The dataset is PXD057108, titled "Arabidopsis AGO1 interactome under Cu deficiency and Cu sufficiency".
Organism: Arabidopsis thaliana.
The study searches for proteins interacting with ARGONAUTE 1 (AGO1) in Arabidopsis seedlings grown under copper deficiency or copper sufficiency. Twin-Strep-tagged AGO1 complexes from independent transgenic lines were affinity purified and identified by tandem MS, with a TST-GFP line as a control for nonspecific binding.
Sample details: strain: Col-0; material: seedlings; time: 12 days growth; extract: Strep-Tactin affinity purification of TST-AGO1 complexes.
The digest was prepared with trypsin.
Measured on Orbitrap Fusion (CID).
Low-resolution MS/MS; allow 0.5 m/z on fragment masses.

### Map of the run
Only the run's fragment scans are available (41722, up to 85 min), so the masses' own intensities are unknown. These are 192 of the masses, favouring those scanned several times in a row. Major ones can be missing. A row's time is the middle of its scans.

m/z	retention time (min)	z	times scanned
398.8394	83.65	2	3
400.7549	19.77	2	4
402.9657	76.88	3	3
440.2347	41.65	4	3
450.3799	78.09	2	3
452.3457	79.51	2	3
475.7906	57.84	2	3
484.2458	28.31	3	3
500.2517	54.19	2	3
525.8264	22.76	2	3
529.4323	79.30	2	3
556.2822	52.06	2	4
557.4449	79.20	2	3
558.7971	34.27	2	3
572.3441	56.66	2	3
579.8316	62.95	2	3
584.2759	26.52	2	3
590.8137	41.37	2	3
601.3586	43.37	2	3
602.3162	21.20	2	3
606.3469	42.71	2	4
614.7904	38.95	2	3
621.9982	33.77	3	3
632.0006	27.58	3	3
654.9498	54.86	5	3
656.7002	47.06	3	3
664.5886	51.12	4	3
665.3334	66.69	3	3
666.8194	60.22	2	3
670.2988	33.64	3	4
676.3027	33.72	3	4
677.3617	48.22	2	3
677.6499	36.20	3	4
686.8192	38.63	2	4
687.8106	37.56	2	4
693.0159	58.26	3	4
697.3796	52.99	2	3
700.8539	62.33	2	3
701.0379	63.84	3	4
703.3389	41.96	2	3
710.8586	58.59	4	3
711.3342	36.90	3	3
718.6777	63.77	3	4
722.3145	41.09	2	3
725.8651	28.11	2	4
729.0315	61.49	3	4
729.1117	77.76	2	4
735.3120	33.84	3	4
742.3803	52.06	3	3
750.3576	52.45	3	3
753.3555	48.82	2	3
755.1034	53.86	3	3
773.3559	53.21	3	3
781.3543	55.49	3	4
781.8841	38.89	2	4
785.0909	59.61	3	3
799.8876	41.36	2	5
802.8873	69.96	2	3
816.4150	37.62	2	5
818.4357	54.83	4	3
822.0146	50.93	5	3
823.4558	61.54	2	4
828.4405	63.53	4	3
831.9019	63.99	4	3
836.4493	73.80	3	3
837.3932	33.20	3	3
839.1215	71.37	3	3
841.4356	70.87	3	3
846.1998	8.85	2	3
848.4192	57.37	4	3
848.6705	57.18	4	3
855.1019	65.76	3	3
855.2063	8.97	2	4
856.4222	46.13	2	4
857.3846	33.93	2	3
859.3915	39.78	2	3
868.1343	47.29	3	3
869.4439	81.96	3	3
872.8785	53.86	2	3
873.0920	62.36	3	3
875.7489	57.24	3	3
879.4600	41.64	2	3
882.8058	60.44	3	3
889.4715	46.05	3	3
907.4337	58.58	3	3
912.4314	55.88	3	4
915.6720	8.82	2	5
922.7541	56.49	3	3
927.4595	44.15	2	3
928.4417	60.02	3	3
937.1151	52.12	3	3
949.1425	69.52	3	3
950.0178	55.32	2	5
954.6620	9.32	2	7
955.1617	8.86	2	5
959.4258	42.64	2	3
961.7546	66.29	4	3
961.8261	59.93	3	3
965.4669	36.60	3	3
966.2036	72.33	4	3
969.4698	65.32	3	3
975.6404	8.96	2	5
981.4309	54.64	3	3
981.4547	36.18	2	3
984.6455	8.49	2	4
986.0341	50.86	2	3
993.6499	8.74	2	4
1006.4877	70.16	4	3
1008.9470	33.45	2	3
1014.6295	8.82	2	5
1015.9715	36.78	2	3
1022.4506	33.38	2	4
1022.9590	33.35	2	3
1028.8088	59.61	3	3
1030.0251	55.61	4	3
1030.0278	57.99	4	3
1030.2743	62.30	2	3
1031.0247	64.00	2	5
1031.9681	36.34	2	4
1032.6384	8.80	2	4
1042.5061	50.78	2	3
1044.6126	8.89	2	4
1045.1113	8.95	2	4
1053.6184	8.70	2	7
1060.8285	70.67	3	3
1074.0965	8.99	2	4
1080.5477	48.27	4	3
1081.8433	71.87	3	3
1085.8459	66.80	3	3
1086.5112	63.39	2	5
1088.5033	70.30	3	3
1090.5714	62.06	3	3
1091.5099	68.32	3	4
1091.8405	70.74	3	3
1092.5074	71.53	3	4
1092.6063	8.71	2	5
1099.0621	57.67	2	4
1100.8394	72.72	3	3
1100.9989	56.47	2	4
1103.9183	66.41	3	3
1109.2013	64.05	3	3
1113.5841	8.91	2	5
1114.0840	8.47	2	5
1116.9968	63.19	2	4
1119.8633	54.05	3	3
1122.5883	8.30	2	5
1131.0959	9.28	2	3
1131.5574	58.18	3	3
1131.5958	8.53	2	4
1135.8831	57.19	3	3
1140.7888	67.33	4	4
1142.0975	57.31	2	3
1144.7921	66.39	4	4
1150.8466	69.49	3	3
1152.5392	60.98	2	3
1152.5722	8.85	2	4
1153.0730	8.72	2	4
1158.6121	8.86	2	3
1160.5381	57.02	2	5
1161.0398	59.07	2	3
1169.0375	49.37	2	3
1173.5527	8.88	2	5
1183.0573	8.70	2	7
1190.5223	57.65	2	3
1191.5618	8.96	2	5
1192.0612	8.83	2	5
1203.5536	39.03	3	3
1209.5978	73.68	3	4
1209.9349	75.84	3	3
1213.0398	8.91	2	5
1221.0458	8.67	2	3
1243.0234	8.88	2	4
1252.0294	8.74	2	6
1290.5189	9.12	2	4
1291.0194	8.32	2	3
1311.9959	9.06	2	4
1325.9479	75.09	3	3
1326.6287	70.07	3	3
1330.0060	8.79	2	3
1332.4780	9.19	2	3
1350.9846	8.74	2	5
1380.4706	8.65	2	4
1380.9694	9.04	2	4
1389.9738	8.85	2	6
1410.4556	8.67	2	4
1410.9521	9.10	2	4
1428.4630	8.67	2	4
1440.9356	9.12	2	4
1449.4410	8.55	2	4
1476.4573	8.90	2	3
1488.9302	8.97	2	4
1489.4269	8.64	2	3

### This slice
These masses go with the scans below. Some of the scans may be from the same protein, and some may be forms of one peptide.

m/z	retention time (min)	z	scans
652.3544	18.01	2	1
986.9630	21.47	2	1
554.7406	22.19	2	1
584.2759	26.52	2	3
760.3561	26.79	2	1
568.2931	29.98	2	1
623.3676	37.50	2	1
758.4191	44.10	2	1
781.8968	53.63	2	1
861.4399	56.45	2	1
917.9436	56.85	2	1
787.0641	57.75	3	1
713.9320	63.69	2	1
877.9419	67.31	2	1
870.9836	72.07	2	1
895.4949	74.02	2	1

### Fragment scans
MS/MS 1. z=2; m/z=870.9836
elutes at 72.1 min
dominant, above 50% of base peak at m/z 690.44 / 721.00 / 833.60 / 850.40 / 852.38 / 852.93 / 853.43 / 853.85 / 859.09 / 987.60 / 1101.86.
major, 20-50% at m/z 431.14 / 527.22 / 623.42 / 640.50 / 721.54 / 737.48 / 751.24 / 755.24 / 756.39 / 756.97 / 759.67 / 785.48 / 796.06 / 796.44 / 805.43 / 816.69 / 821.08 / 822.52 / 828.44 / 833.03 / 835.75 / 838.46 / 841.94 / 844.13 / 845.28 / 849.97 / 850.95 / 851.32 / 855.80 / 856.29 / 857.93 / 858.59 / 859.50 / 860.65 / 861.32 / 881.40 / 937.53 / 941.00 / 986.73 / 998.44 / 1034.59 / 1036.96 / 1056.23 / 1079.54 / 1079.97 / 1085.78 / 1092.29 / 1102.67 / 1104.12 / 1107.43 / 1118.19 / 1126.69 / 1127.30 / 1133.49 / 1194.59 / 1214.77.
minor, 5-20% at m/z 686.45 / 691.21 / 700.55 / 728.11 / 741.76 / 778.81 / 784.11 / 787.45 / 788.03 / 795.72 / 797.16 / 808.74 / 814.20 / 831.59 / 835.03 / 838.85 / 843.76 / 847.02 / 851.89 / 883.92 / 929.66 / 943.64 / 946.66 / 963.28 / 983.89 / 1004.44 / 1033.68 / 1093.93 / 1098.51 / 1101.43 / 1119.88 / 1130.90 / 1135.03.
Candidate peptides:
1) LNDALLNLPSPFADIK (90%)
Source protein: Peroxidase 1 (PER1, P0DI10)
Peak annotations:
b5	527.22
b6-NH3	623.42
b6	640.50
y6	690.44
b7-NH3	737.48
b9-H2O	946.66
y9	987.60
b10-H2O	1033.68
b10-NH3	1034.59
y10	1101.86
y10 isotope	1102.67
y11	1214.77

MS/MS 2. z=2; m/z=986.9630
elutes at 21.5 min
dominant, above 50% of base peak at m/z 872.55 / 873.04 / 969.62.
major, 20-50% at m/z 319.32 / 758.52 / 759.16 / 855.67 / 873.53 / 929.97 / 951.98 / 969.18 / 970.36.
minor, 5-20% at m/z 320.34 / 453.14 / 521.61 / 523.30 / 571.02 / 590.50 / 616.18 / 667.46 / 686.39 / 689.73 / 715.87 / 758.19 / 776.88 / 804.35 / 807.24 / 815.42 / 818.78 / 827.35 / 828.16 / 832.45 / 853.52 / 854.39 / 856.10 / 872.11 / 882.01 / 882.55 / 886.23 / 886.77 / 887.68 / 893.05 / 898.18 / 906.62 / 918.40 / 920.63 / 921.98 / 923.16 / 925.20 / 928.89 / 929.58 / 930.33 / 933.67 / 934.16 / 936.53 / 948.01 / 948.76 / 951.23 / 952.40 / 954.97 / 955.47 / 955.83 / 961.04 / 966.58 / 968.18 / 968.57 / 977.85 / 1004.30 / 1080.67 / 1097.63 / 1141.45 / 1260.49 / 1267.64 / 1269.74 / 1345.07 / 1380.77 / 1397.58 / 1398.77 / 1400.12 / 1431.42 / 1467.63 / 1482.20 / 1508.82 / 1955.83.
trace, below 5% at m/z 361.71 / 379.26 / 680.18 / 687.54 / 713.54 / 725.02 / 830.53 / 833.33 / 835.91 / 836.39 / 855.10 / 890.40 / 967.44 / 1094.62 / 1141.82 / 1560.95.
Candidate peptides:
1) GNLQGNEYQHQQQEATK (99%)
Source protein: Protein transport protein SEC16B homolog (SEC16B, Q9FGK8)
Peak annotations:
y3	319.32
b5-NH3	453.14
y6-H2O or y11-H2O++	686.39
b7	713.54
y7-NH3	815.42
y7	832.45
y7 isotope	833.33
y8	969.62
parent-H2O++	977.85
y9-NH3	1080.67
y9	1097.63
b10	1141.45
y10	1260.49
b11	1269.74
b12-NH3	1380.77
b12	1397.58
b13-NH3	1508.82
y13	1560.95

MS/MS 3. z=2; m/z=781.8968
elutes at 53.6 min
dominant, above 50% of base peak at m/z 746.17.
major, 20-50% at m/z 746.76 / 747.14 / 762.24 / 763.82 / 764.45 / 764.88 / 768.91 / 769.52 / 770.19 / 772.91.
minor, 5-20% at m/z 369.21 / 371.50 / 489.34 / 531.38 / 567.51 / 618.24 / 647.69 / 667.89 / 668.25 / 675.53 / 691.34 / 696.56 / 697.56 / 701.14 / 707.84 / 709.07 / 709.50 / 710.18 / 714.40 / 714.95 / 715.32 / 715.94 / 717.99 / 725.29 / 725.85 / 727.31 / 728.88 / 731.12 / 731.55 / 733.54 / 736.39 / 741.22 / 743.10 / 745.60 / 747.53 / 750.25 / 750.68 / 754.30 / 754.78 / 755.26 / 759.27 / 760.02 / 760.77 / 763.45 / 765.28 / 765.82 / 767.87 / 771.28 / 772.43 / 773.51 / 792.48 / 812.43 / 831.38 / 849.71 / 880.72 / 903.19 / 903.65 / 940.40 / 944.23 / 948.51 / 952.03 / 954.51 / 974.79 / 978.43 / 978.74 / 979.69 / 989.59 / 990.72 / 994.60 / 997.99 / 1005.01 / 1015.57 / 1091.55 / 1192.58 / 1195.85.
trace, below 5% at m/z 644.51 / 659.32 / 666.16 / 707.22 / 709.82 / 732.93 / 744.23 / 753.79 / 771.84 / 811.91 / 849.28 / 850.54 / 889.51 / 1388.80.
Candidate peptides:
1) GSLLTLESAC[+57.0215]NELR (99%)
Source protein: Formin-like protein 7 (FH7, Q9XIE0)
Peak annotations:
y4	531.38
b6-H2O	567.51
y5	691.34
b7	714.40
y6	762.24
parent-H2O++	772.91
y7-H2O	831.38
y7	849.28
y8	978.43
y9	1091.55
y10	1192.58
b13	1388.80

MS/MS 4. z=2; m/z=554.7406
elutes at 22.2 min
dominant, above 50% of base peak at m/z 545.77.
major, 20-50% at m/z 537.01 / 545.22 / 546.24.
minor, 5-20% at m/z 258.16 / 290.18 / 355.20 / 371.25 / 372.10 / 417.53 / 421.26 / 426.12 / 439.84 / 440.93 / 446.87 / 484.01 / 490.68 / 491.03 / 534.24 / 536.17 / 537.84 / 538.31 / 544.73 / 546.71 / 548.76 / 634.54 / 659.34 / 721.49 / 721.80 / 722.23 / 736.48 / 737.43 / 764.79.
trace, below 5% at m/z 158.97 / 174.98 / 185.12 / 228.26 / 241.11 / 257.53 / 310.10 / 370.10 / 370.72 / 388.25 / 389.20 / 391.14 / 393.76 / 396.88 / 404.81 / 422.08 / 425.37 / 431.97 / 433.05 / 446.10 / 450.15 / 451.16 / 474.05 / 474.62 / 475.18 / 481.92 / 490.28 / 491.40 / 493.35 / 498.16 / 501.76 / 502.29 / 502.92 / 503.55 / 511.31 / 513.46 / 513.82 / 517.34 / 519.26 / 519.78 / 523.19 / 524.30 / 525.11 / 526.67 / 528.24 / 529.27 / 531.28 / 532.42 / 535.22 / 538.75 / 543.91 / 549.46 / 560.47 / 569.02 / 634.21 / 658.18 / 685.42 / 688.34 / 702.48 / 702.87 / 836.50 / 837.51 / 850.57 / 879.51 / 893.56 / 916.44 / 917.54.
Candidate peptides:
1) GASGDSGGVMDR (99%)
Source protein: Peroxisomal ATPase PEX6 (PEX6, Q8RY16)
Peak annotations:
y2	290.18
b5	388.25
y3	421.26
y10++	490.68
b7	532.42
parent-H2O++	545.77
b9	688.34
y7	721.49
y8	836.50
y9	893.56
b11-H2O	916.44

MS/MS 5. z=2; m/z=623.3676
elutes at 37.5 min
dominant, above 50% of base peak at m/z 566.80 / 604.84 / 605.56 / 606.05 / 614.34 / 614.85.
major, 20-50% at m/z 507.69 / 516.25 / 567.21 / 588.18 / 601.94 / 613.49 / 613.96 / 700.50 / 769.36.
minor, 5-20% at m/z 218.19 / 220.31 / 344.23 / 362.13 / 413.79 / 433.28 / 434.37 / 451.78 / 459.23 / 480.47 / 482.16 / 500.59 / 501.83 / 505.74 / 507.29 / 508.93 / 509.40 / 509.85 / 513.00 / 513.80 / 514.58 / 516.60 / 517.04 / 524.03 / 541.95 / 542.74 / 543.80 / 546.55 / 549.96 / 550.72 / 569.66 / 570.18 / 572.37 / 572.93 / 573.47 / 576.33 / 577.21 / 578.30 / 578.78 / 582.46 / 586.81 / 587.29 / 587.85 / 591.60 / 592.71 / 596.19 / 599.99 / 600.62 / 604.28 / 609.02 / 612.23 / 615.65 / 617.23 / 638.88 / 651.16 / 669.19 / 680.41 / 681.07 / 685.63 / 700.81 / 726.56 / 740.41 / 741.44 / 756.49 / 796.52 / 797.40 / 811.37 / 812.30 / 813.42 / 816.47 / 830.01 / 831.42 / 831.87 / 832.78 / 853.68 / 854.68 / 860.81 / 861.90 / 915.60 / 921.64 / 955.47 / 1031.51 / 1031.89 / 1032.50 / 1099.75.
Candidate peptides:
1) ITEAMKLVAAAK (99%)
Source protein: ATP synthase gamma chain 1, chloroplastic (ATPC1, Q01908)
Peak annotations:
y2	218.19
b3	344.23
y9++	451.78
y5	459.23
y11++	566.80
y6	572.37
parent-H2O++	614.85
y7	700.50
b7-H2O	769.36
y8	831.42
y10	1031.51
b11	1099.75

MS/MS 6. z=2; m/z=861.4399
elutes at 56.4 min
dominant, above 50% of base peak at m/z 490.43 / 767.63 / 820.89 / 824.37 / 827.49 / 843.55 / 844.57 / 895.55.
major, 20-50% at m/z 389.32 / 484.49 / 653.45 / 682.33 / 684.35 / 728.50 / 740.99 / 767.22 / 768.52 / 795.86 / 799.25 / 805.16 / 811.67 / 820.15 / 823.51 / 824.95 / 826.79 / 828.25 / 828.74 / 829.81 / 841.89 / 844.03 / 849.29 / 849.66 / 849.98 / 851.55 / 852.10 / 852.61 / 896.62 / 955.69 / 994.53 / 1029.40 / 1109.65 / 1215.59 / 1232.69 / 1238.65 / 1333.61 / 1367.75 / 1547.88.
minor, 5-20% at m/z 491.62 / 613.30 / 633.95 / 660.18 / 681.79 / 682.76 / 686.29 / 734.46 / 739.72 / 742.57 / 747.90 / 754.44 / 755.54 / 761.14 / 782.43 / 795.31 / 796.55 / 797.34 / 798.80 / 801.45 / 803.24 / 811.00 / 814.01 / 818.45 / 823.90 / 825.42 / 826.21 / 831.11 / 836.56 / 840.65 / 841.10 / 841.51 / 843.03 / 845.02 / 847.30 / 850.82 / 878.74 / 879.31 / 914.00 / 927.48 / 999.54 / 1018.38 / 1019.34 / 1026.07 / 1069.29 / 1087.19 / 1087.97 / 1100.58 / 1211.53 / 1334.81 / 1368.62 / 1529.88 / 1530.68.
Candidate peptides:
1) GLAIEEDVQNYTTIR (99%)
Source protein: Ferric reduction oxidase 6 (FRO6, Q8RWS6) (or a close relative)
Peak annotations:
y3	389.32
b5	484.49
y4	490.43
y4 isotope	491.62
b6	613.30
y5	653.45
y11++	684.35
b7	728.50
y12++	740.99
y6	767.63
y6 isotope	768.52
b8	827.49
parent-H2O++	852.61
y7	895.55
y7 isotope	896.62
b9	955.69
y8	994.53
y9	1109.65
b11	1232.69
y10	1238.65
y11	1367.75
y11 isotope	1368.62
b14-H2O	1529.88
b14-H2O isotope	1530.68
b14	1547.88

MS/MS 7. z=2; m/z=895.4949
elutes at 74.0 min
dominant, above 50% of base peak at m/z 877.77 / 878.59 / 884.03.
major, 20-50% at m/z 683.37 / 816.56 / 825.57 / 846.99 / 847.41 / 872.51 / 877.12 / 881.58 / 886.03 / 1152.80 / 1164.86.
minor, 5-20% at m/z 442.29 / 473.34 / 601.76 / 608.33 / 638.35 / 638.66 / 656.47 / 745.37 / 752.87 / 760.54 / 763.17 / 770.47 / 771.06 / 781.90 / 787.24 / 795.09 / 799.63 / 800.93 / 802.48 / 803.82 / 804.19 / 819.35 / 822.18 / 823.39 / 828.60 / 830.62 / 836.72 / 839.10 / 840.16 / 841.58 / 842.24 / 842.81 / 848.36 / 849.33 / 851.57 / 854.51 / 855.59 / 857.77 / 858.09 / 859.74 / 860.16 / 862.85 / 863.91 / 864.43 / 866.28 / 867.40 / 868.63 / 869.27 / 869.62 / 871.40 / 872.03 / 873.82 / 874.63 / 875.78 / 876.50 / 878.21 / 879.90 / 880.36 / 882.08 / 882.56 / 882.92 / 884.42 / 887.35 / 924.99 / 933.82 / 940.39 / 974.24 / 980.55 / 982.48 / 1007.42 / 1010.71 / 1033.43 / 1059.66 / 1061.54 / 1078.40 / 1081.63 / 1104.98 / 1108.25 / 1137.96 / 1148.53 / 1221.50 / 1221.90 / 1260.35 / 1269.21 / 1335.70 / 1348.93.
Candidate peptides:
1) DAVAVIGGPWWPVPLGR (90%)
Source protein: Peroxidase 1 (PER1, P0DI10)
Peak annotations:
y4	442.29
b7-H2O	608.33
y6	638.66
b8	683.37
y8	1010.71
b11	1152.80
y10	1164.86
b13	1348.93

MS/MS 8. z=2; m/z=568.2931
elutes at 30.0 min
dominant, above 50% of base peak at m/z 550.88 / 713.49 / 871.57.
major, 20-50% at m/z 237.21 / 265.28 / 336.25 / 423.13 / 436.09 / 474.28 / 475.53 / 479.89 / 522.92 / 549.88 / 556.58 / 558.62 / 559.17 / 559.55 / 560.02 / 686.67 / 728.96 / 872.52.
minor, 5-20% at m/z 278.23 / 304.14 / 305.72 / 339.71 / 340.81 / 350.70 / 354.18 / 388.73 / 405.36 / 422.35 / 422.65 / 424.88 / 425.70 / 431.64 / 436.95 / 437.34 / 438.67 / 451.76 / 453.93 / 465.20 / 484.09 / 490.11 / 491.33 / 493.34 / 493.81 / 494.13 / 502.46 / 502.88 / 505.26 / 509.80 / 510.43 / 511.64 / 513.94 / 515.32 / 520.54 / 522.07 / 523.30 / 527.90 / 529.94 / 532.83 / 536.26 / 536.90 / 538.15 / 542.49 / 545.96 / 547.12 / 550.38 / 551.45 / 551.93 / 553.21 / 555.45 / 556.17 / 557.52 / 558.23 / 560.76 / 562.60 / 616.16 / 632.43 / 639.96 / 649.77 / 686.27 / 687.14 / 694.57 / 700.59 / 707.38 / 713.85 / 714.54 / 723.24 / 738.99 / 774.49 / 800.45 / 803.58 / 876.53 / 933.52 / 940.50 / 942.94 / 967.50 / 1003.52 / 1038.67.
Candidate peptides:
1) TYASPEAIQR (98%)
Source protein: Protein transport protein SEC16B homolog (SEC16B, Q9FGK8)
Peak annotations:
a2	237.21
b2	265.28
b3	336.25
b4-H2O	405.36
parent-H2O++	559.55
y6	713.49
y7	800.45
y8	871.57
y8 isotope	872.52
a9	933.52

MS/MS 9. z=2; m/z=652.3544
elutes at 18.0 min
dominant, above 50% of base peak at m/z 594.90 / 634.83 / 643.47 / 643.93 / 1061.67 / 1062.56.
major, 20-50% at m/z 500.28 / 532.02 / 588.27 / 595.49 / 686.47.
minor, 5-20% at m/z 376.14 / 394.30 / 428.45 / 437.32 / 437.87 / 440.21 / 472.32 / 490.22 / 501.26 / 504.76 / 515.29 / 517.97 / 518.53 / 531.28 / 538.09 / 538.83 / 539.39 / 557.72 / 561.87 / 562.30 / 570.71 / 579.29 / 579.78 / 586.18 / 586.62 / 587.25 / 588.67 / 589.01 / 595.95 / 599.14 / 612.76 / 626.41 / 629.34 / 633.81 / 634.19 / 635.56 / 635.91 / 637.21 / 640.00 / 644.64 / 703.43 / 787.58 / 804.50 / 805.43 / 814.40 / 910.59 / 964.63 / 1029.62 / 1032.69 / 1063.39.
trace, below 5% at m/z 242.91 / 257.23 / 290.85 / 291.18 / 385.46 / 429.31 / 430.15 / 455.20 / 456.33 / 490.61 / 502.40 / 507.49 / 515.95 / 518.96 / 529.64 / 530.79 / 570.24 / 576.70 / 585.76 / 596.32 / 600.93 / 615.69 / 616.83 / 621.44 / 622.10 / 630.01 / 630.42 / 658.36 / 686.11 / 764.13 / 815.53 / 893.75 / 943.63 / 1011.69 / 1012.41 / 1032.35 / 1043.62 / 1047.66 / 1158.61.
Candidate peptides:
1) DRIDSVKNTQK (99%)
Source protein: ATP synthase gamma chain 1, chloroplastic (ATPC1, Q01908)
Peak annotations:
y2-H2O	257.23
y3	376.14
y4	490.22
b4	500.28
b4 isotope	501.26
b9++	515.29
b5-NH3	570.24
b10++	579.29
b5	587.25
y10++	594.90
parent-H2O++	643.47
a6	658.36
b6	686.47
y7	804.50
b7	814.40
b7 isotope	815.53
b9-NH3	1012.41
b9	1029.62

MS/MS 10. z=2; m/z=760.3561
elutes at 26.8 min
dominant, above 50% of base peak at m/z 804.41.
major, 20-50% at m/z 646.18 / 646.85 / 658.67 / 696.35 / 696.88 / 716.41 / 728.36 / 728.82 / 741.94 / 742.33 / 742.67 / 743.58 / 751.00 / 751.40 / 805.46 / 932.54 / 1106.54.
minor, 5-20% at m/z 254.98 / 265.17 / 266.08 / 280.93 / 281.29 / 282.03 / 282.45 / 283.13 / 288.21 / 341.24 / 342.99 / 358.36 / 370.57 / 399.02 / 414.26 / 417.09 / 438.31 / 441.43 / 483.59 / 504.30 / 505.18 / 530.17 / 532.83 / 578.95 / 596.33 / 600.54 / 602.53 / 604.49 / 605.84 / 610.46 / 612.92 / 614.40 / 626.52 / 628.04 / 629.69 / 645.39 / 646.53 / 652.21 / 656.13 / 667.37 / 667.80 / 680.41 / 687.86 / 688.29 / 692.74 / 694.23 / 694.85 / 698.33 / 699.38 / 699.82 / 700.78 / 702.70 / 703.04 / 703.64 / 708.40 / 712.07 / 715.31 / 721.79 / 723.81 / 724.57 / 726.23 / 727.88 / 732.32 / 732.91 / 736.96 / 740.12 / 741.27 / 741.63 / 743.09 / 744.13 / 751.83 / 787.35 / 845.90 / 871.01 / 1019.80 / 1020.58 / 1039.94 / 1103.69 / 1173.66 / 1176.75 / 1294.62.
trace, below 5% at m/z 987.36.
Candidate peptides:
1) SVLNSSQPSSADGDR (99%)
Source protein: Peroxisomal ATPase PEX6 (PEX6, Q8RY16)
Peak annotations:
b4	414.26
y13++	667.37
b7-H2O	698.33
b7	716.41
parent-H2O++	751.40
y8-NH3	787.35
y8	804.41
y8 isotope	805.46
y9	932.54
b10	987.36
y11	1106.54
b12	1173.66

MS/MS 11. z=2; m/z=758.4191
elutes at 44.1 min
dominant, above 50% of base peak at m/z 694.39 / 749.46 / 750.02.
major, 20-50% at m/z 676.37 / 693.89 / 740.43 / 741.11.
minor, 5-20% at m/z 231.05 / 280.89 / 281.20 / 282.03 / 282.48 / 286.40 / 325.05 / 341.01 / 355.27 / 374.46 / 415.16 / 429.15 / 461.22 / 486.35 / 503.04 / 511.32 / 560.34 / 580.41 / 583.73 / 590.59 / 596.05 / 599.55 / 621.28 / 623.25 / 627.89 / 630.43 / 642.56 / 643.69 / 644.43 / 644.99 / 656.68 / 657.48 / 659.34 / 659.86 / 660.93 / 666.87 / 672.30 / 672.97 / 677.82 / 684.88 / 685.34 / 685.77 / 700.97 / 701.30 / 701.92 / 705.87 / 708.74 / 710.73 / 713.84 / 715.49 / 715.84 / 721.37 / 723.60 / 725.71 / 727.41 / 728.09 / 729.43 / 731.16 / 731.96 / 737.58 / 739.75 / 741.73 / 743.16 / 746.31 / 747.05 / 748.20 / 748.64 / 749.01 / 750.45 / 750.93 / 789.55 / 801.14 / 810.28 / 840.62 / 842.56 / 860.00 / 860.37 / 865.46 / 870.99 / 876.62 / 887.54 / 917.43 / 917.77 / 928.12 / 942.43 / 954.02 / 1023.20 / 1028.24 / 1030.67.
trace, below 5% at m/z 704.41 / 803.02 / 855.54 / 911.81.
Candidate peptides:
1) EREALGALPLYQR (99%)
Source protein: Cytochrome b-c1 complex subunit 7-1, mitochondrial (QCR7-1, Q9SUU5) (or a close relative)
Peak annotations:
b3	415.16
b4	486.35
y5-NH3	659.34
y5	676.37
y12++	694.39
b7	727.41
parent-H2O++	749.46
y6	789.55
b8	840.62
y8	917.43
y9	1030.67

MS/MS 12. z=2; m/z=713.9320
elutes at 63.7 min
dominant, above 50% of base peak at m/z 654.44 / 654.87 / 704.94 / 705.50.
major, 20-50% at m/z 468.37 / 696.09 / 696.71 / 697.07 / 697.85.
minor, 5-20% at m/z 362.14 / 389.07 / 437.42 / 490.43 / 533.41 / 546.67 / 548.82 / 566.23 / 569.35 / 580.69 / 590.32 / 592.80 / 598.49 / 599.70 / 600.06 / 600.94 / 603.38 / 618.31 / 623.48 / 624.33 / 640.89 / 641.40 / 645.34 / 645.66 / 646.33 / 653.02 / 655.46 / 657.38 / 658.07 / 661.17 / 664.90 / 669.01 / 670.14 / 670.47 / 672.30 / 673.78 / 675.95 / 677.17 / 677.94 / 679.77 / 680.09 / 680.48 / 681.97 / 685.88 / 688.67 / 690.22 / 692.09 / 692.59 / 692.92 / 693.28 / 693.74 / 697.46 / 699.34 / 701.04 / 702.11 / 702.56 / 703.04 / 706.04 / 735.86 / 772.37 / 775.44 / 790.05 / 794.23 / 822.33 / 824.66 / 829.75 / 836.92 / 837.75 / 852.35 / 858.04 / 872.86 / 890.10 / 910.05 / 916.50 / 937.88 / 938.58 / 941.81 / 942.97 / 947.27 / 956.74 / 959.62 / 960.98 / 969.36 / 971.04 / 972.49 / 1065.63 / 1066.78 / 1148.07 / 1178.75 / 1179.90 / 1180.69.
Candidate peptides:
1) SPIGITGVVLKLET (99%)
Source protein: Peptidyl-prolyl cis-trans isomerase CYP21-4 (CYP21-4, Q9C835)
Peak annotations:
y3	362.14
b5	468.37
y4	490.43
b6	569.35
y5	603.38
b13++	654.87
y6	702.56
parent-H2O++	704.94
b9	824.66
y9	959.62
b11	1065.63
b12	1178.75

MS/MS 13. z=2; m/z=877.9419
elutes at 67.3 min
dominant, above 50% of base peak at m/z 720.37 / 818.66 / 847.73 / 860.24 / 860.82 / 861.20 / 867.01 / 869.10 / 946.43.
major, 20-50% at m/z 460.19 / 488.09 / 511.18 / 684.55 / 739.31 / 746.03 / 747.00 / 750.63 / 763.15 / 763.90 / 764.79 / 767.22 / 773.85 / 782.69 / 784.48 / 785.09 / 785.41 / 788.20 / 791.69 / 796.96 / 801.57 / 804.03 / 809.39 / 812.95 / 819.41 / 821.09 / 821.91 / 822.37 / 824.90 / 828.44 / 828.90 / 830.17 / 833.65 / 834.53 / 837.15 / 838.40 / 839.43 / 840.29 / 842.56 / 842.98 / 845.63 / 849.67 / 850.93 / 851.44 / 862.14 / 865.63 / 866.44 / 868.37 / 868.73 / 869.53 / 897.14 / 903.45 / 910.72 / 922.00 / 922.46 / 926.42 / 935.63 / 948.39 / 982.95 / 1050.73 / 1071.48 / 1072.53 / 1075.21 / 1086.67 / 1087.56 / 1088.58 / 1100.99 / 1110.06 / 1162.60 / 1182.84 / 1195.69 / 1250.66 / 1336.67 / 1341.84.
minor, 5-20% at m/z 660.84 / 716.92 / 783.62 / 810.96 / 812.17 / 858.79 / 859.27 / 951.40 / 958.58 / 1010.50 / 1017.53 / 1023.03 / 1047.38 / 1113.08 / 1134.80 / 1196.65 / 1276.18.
Candidate peptides:
1) GLFTSDSTLLDDIETK (90%)
Source protein: Peroxidase 1 (PER1, P0DI10)
Peak annotations:
y6	720.37
b8	809.39
y7	833.65
y15++	849.67
parent-H2O++	869.10
b9	922.46
y8	946.43
b10-H2O	1017.53
y9	1047.38
y10	1134.80
y12	1336.67

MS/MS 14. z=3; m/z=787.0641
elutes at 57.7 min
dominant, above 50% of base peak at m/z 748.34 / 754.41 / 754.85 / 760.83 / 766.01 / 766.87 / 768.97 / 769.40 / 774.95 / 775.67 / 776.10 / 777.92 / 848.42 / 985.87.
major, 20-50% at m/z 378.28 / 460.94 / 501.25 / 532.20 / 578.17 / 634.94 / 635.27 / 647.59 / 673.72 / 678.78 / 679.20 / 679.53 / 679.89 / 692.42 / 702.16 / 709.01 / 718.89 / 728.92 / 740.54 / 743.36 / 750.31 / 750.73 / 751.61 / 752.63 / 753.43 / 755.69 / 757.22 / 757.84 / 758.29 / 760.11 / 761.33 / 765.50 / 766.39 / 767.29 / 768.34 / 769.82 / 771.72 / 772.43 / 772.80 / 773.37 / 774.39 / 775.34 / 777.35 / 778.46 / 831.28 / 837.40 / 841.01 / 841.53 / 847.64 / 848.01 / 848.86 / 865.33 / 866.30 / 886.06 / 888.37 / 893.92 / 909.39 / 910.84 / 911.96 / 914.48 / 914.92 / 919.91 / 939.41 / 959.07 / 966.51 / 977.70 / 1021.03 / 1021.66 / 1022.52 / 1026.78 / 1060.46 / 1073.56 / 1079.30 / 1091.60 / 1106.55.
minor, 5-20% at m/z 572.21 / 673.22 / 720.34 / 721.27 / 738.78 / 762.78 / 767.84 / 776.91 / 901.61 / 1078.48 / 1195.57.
Candidate peptides:
1) GPGMERADLLDINGQIFAEQGK (99%)
Source protein: Malate dehydrogenase [NADP], chloroplastic (At5g58330, Q8H1E2)
Peak annotations:
b12++	634.94
y6	679.53
y15++	831.28
b16++	841.01
b17++	914.92
y9	977.70
y10	1091.60

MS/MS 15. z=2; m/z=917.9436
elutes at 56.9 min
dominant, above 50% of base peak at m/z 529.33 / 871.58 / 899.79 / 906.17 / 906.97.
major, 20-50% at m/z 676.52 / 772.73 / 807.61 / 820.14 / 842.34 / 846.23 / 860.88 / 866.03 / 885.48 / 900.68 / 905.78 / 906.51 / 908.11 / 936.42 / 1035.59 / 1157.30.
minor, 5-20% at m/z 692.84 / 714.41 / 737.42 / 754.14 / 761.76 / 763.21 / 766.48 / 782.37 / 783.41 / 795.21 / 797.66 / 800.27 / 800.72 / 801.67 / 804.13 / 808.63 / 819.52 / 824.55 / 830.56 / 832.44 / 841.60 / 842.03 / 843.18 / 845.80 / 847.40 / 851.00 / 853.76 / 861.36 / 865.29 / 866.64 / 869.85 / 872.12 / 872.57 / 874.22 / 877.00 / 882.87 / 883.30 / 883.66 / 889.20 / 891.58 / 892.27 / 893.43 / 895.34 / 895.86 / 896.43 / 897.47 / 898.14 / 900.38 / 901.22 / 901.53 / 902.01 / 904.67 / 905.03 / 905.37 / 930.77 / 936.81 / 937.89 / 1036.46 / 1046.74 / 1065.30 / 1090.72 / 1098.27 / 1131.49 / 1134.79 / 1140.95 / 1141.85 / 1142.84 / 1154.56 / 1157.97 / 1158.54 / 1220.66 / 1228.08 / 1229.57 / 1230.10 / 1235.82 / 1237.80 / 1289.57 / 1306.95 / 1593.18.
Candidate peptides:
1) NQGGGGETVVEMFPSGLR (99%)
Source protein: Two-component response regulator ARR1 (ARR1, Q940D0)
Peak annotations:
y5	529.33
y6	676.52
b9-H2O	782.37
y7	807.61
y7 isotope	808.63
y8	936.42
y9	1035.59
y9 isotope	1036.46
y10	1134.79
y11	1235.82
b13-NH3	1289.57

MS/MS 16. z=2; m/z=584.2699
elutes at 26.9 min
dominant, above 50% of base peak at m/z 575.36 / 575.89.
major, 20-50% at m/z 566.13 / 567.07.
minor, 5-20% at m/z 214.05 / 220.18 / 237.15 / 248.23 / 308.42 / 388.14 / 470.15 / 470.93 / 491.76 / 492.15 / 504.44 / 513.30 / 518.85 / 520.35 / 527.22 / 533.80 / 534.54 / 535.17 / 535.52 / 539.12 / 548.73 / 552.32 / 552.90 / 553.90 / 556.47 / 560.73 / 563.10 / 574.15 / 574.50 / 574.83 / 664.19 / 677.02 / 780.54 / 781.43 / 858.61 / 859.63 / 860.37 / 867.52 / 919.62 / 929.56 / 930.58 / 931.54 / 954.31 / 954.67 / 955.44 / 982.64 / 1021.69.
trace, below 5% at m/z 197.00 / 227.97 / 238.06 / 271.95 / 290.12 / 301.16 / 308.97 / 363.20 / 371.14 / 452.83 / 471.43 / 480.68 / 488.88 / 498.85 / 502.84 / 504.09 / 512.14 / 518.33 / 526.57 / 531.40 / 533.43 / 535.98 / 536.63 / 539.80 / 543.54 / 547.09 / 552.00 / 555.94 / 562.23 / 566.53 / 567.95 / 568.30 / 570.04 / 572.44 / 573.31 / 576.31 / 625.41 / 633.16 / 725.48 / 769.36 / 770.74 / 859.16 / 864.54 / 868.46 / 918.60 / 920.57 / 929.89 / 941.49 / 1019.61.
Candidate peptides:
1) VNSSFEAEER (99%)
Source protein: Peroxisomal ATPase PEX6 (PEX6, Q8RY16)
Peak annotations:
b2	214.05
b3	301.16
y5-H2O++	308.42
y4	504.44
b5-NH3	518.33
b5 or y9++	535.17
parent-H2O++	575.36
b6	664.19
y6	780.54
b8	864.54
y7	867.52
y7 isotope	868.46
y8	954.67

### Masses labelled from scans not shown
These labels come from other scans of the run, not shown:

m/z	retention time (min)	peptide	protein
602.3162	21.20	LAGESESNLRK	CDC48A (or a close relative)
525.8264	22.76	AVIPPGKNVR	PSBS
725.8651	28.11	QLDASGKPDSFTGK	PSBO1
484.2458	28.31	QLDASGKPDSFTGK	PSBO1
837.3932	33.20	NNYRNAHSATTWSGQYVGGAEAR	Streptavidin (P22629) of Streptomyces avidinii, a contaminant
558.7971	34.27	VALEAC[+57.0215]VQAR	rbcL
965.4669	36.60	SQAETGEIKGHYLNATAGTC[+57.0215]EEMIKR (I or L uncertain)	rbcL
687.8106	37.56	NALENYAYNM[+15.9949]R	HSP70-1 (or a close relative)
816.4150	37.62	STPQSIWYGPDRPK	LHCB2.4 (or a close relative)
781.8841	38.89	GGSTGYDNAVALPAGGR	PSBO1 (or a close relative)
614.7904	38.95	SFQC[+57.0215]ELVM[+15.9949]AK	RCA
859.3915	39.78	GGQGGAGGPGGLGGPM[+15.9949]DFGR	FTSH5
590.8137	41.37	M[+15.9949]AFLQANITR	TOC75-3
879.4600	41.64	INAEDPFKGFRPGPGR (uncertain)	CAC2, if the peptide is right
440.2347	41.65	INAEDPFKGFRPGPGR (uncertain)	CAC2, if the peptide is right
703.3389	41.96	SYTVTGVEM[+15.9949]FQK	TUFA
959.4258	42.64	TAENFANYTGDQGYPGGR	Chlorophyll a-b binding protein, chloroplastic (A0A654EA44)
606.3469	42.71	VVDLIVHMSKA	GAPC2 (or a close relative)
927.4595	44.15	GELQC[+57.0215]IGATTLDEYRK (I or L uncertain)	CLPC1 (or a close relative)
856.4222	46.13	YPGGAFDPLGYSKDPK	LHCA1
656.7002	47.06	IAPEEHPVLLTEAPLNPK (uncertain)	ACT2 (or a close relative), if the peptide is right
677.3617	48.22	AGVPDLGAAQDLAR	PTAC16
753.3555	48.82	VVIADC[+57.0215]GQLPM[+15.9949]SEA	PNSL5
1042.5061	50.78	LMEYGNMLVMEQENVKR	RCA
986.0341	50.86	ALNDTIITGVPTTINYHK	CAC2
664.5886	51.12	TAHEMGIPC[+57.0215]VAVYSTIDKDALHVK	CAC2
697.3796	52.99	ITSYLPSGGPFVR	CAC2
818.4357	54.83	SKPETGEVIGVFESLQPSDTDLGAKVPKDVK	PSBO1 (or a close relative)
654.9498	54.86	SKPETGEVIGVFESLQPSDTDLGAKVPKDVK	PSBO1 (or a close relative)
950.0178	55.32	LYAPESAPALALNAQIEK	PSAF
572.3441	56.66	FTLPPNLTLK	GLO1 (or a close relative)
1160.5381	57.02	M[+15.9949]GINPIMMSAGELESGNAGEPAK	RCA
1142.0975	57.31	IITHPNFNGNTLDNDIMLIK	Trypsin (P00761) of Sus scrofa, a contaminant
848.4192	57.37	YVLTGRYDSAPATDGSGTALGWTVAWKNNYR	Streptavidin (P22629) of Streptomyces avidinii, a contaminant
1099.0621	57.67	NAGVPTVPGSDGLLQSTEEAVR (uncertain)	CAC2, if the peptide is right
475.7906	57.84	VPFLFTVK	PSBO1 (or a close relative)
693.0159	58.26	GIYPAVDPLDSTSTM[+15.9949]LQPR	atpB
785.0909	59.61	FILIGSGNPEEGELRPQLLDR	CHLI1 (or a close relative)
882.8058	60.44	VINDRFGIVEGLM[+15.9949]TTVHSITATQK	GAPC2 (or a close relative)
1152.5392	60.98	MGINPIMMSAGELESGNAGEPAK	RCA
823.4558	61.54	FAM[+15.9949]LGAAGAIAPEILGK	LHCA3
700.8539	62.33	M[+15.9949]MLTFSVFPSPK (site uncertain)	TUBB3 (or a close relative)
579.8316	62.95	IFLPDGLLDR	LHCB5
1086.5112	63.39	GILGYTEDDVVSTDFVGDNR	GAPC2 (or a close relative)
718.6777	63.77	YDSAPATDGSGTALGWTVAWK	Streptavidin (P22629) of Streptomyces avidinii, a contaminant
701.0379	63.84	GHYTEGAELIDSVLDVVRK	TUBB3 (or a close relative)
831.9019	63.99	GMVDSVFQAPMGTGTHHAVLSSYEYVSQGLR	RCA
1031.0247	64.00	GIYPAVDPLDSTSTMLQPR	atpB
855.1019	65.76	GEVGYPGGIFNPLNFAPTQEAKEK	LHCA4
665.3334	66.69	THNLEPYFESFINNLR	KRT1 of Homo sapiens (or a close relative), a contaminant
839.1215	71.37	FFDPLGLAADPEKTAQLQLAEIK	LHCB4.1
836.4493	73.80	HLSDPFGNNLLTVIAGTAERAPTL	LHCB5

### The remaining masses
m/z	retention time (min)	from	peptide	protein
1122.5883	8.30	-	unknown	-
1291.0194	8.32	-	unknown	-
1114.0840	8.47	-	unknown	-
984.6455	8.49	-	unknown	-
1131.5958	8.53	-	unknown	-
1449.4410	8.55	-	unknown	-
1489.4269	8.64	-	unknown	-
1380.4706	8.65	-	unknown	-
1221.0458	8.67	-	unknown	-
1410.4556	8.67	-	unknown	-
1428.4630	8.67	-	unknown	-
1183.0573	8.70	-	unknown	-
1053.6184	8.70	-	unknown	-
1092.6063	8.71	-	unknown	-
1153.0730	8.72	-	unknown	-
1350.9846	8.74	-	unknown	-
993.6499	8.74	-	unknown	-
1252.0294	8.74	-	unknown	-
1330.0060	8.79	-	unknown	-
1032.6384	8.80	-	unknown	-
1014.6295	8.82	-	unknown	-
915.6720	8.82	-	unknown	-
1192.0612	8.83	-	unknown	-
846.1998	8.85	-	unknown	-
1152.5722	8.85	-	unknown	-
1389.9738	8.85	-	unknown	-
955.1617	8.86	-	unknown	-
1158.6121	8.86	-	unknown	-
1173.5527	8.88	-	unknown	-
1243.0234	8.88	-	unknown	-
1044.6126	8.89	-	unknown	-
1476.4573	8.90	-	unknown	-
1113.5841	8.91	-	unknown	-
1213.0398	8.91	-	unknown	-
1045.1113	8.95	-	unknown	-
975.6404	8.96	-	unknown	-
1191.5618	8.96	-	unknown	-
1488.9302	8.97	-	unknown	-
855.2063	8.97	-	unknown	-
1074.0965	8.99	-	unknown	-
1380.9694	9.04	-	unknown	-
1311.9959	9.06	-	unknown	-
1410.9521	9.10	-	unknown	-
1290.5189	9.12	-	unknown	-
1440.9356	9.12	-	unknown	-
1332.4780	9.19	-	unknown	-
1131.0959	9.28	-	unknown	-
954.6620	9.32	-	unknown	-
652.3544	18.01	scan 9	DRIDSVKNTQK	ATPC1
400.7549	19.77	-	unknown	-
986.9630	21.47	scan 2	GNLQGNEYQHQQQEATK	SEC16B
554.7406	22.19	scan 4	GASGDSGGVMDR	PEX6
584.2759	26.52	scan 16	VNSSFEAEER	PEX6
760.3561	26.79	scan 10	SVLNSSQPSSADGDR	PEX6
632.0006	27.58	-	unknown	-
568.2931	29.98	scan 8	TYASPEAIQR	SEC16B
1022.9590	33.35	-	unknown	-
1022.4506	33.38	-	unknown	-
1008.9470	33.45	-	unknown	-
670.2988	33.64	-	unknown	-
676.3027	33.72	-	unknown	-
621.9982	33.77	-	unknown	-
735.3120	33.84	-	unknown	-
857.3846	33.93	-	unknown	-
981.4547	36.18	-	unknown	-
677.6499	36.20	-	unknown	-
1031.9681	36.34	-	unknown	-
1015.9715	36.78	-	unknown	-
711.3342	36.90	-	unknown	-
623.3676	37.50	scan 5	ITEAMKLVAAAK	ATPC1
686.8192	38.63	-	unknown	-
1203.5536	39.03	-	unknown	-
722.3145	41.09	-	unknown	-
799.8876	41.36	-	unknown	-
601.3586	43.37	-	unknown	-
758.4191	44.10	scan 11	EREALGALPLYQR	QCR7-1 (or a close relative)
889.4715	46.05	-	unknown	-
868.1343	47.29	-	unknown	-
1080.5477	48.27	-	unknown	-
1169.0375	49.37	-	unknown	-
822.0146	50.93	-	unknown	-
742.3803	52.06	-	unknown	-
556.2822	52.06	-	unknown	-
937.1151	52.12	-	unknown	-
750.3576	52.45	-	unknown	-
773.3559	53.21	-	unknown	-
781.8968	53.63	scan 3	GSLLTLESAC[+57.0215]NELR	FH7
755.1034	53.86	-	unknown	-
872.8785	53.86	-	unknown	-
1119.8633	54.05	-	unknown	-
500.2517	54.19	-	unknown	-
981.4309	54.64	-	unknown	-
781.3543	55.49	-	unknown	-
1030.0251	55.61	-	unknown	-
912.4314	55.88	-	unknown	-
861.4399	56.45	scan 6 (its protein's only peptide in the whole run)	GLAIEEDVQNYTTIR	FRO6 (or a close relative) (rests on one peptide)
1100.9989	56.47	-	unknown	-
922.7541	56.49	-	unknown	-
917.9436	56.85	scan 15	NQGGGGETVVEMFPSGLR	ARR1
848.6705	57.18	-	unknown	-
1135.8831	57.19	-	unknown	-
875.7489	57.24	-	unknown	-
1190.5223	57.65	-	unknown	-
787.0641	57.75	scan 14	GPGMERADLLDINGQIFAEQGK	At5g58330
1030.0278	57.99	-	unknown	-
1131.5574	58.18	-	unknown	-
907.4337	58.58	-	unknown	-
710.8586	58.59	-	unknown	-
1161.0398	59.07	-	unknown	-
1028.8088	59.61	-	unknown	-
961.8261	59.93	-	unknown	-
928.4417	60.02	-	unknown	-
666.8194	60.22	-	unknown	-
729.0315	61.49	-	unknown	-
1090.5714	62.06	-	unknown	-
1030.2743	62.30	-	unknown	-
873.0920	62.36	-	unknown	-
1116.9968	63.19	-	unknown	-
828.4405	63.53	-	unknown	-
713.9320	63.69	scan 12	SPIGITGVVLKLET	CYP21-4
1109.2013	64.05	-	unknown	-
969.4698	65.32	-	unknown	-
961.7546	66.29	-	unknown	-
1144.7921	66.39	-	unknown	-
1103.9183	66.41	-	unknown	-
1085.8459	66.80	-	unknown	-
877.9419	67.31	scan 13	GLFTSDSTLLDDIETK	PER1
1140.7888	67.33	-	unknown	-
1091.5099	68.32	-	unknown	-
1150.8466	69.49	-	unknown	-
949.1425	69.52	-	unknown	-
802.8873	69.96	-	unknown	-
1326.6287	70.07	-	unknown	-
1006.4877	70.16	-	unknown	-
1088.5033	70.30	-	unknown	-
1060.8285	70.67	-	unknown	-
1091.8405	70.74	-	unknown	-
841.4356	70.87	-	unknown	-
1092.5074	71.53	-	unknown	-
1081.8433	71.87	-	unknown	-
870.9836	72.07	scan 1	LNDALLNLPSPFADIK	PER1
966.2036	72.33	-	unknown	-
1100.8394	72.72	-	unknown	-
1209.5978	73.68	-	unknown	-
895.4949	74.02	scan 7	DAVAVIGGPWWPVPLGR	PER1
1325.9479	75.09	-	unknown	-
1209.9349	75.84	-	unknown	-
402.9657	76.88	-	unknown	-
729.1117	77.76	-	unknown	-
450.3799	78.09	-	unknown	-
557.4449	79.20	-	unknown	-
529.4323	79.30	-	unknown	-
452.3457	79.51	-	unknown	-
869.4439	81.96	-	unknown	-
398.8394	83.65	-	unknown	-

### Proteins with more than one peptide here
- Scans 1, 7 and 13: 3 peptides of Peroxidase 1 (PER1, P0DI10). These scans cover residues 129-145, 153-168 and 262-277 of its 325 residues.
- Scans 2 and 8: 2 peptides of Protein transport protein SEC16B homolog (SEC16B, Q9FGK8). These scans cover residues 870-879 and 998-1014 of its 1361 residues.
- Scans 4, 10 and 16: 3 peptides of Peroxisomal ATPase PEX6 (PEX6, Q8RY16). These scans cover residues 19-33, 241-250 and 767-778 of its 941 residues.
- Scans 5 and 9: 2 peptides of ATP synthase gamma chain 1, chloroplastic (ATPC1, Q01908). These scans cover residues 58-80 of its 373 residues.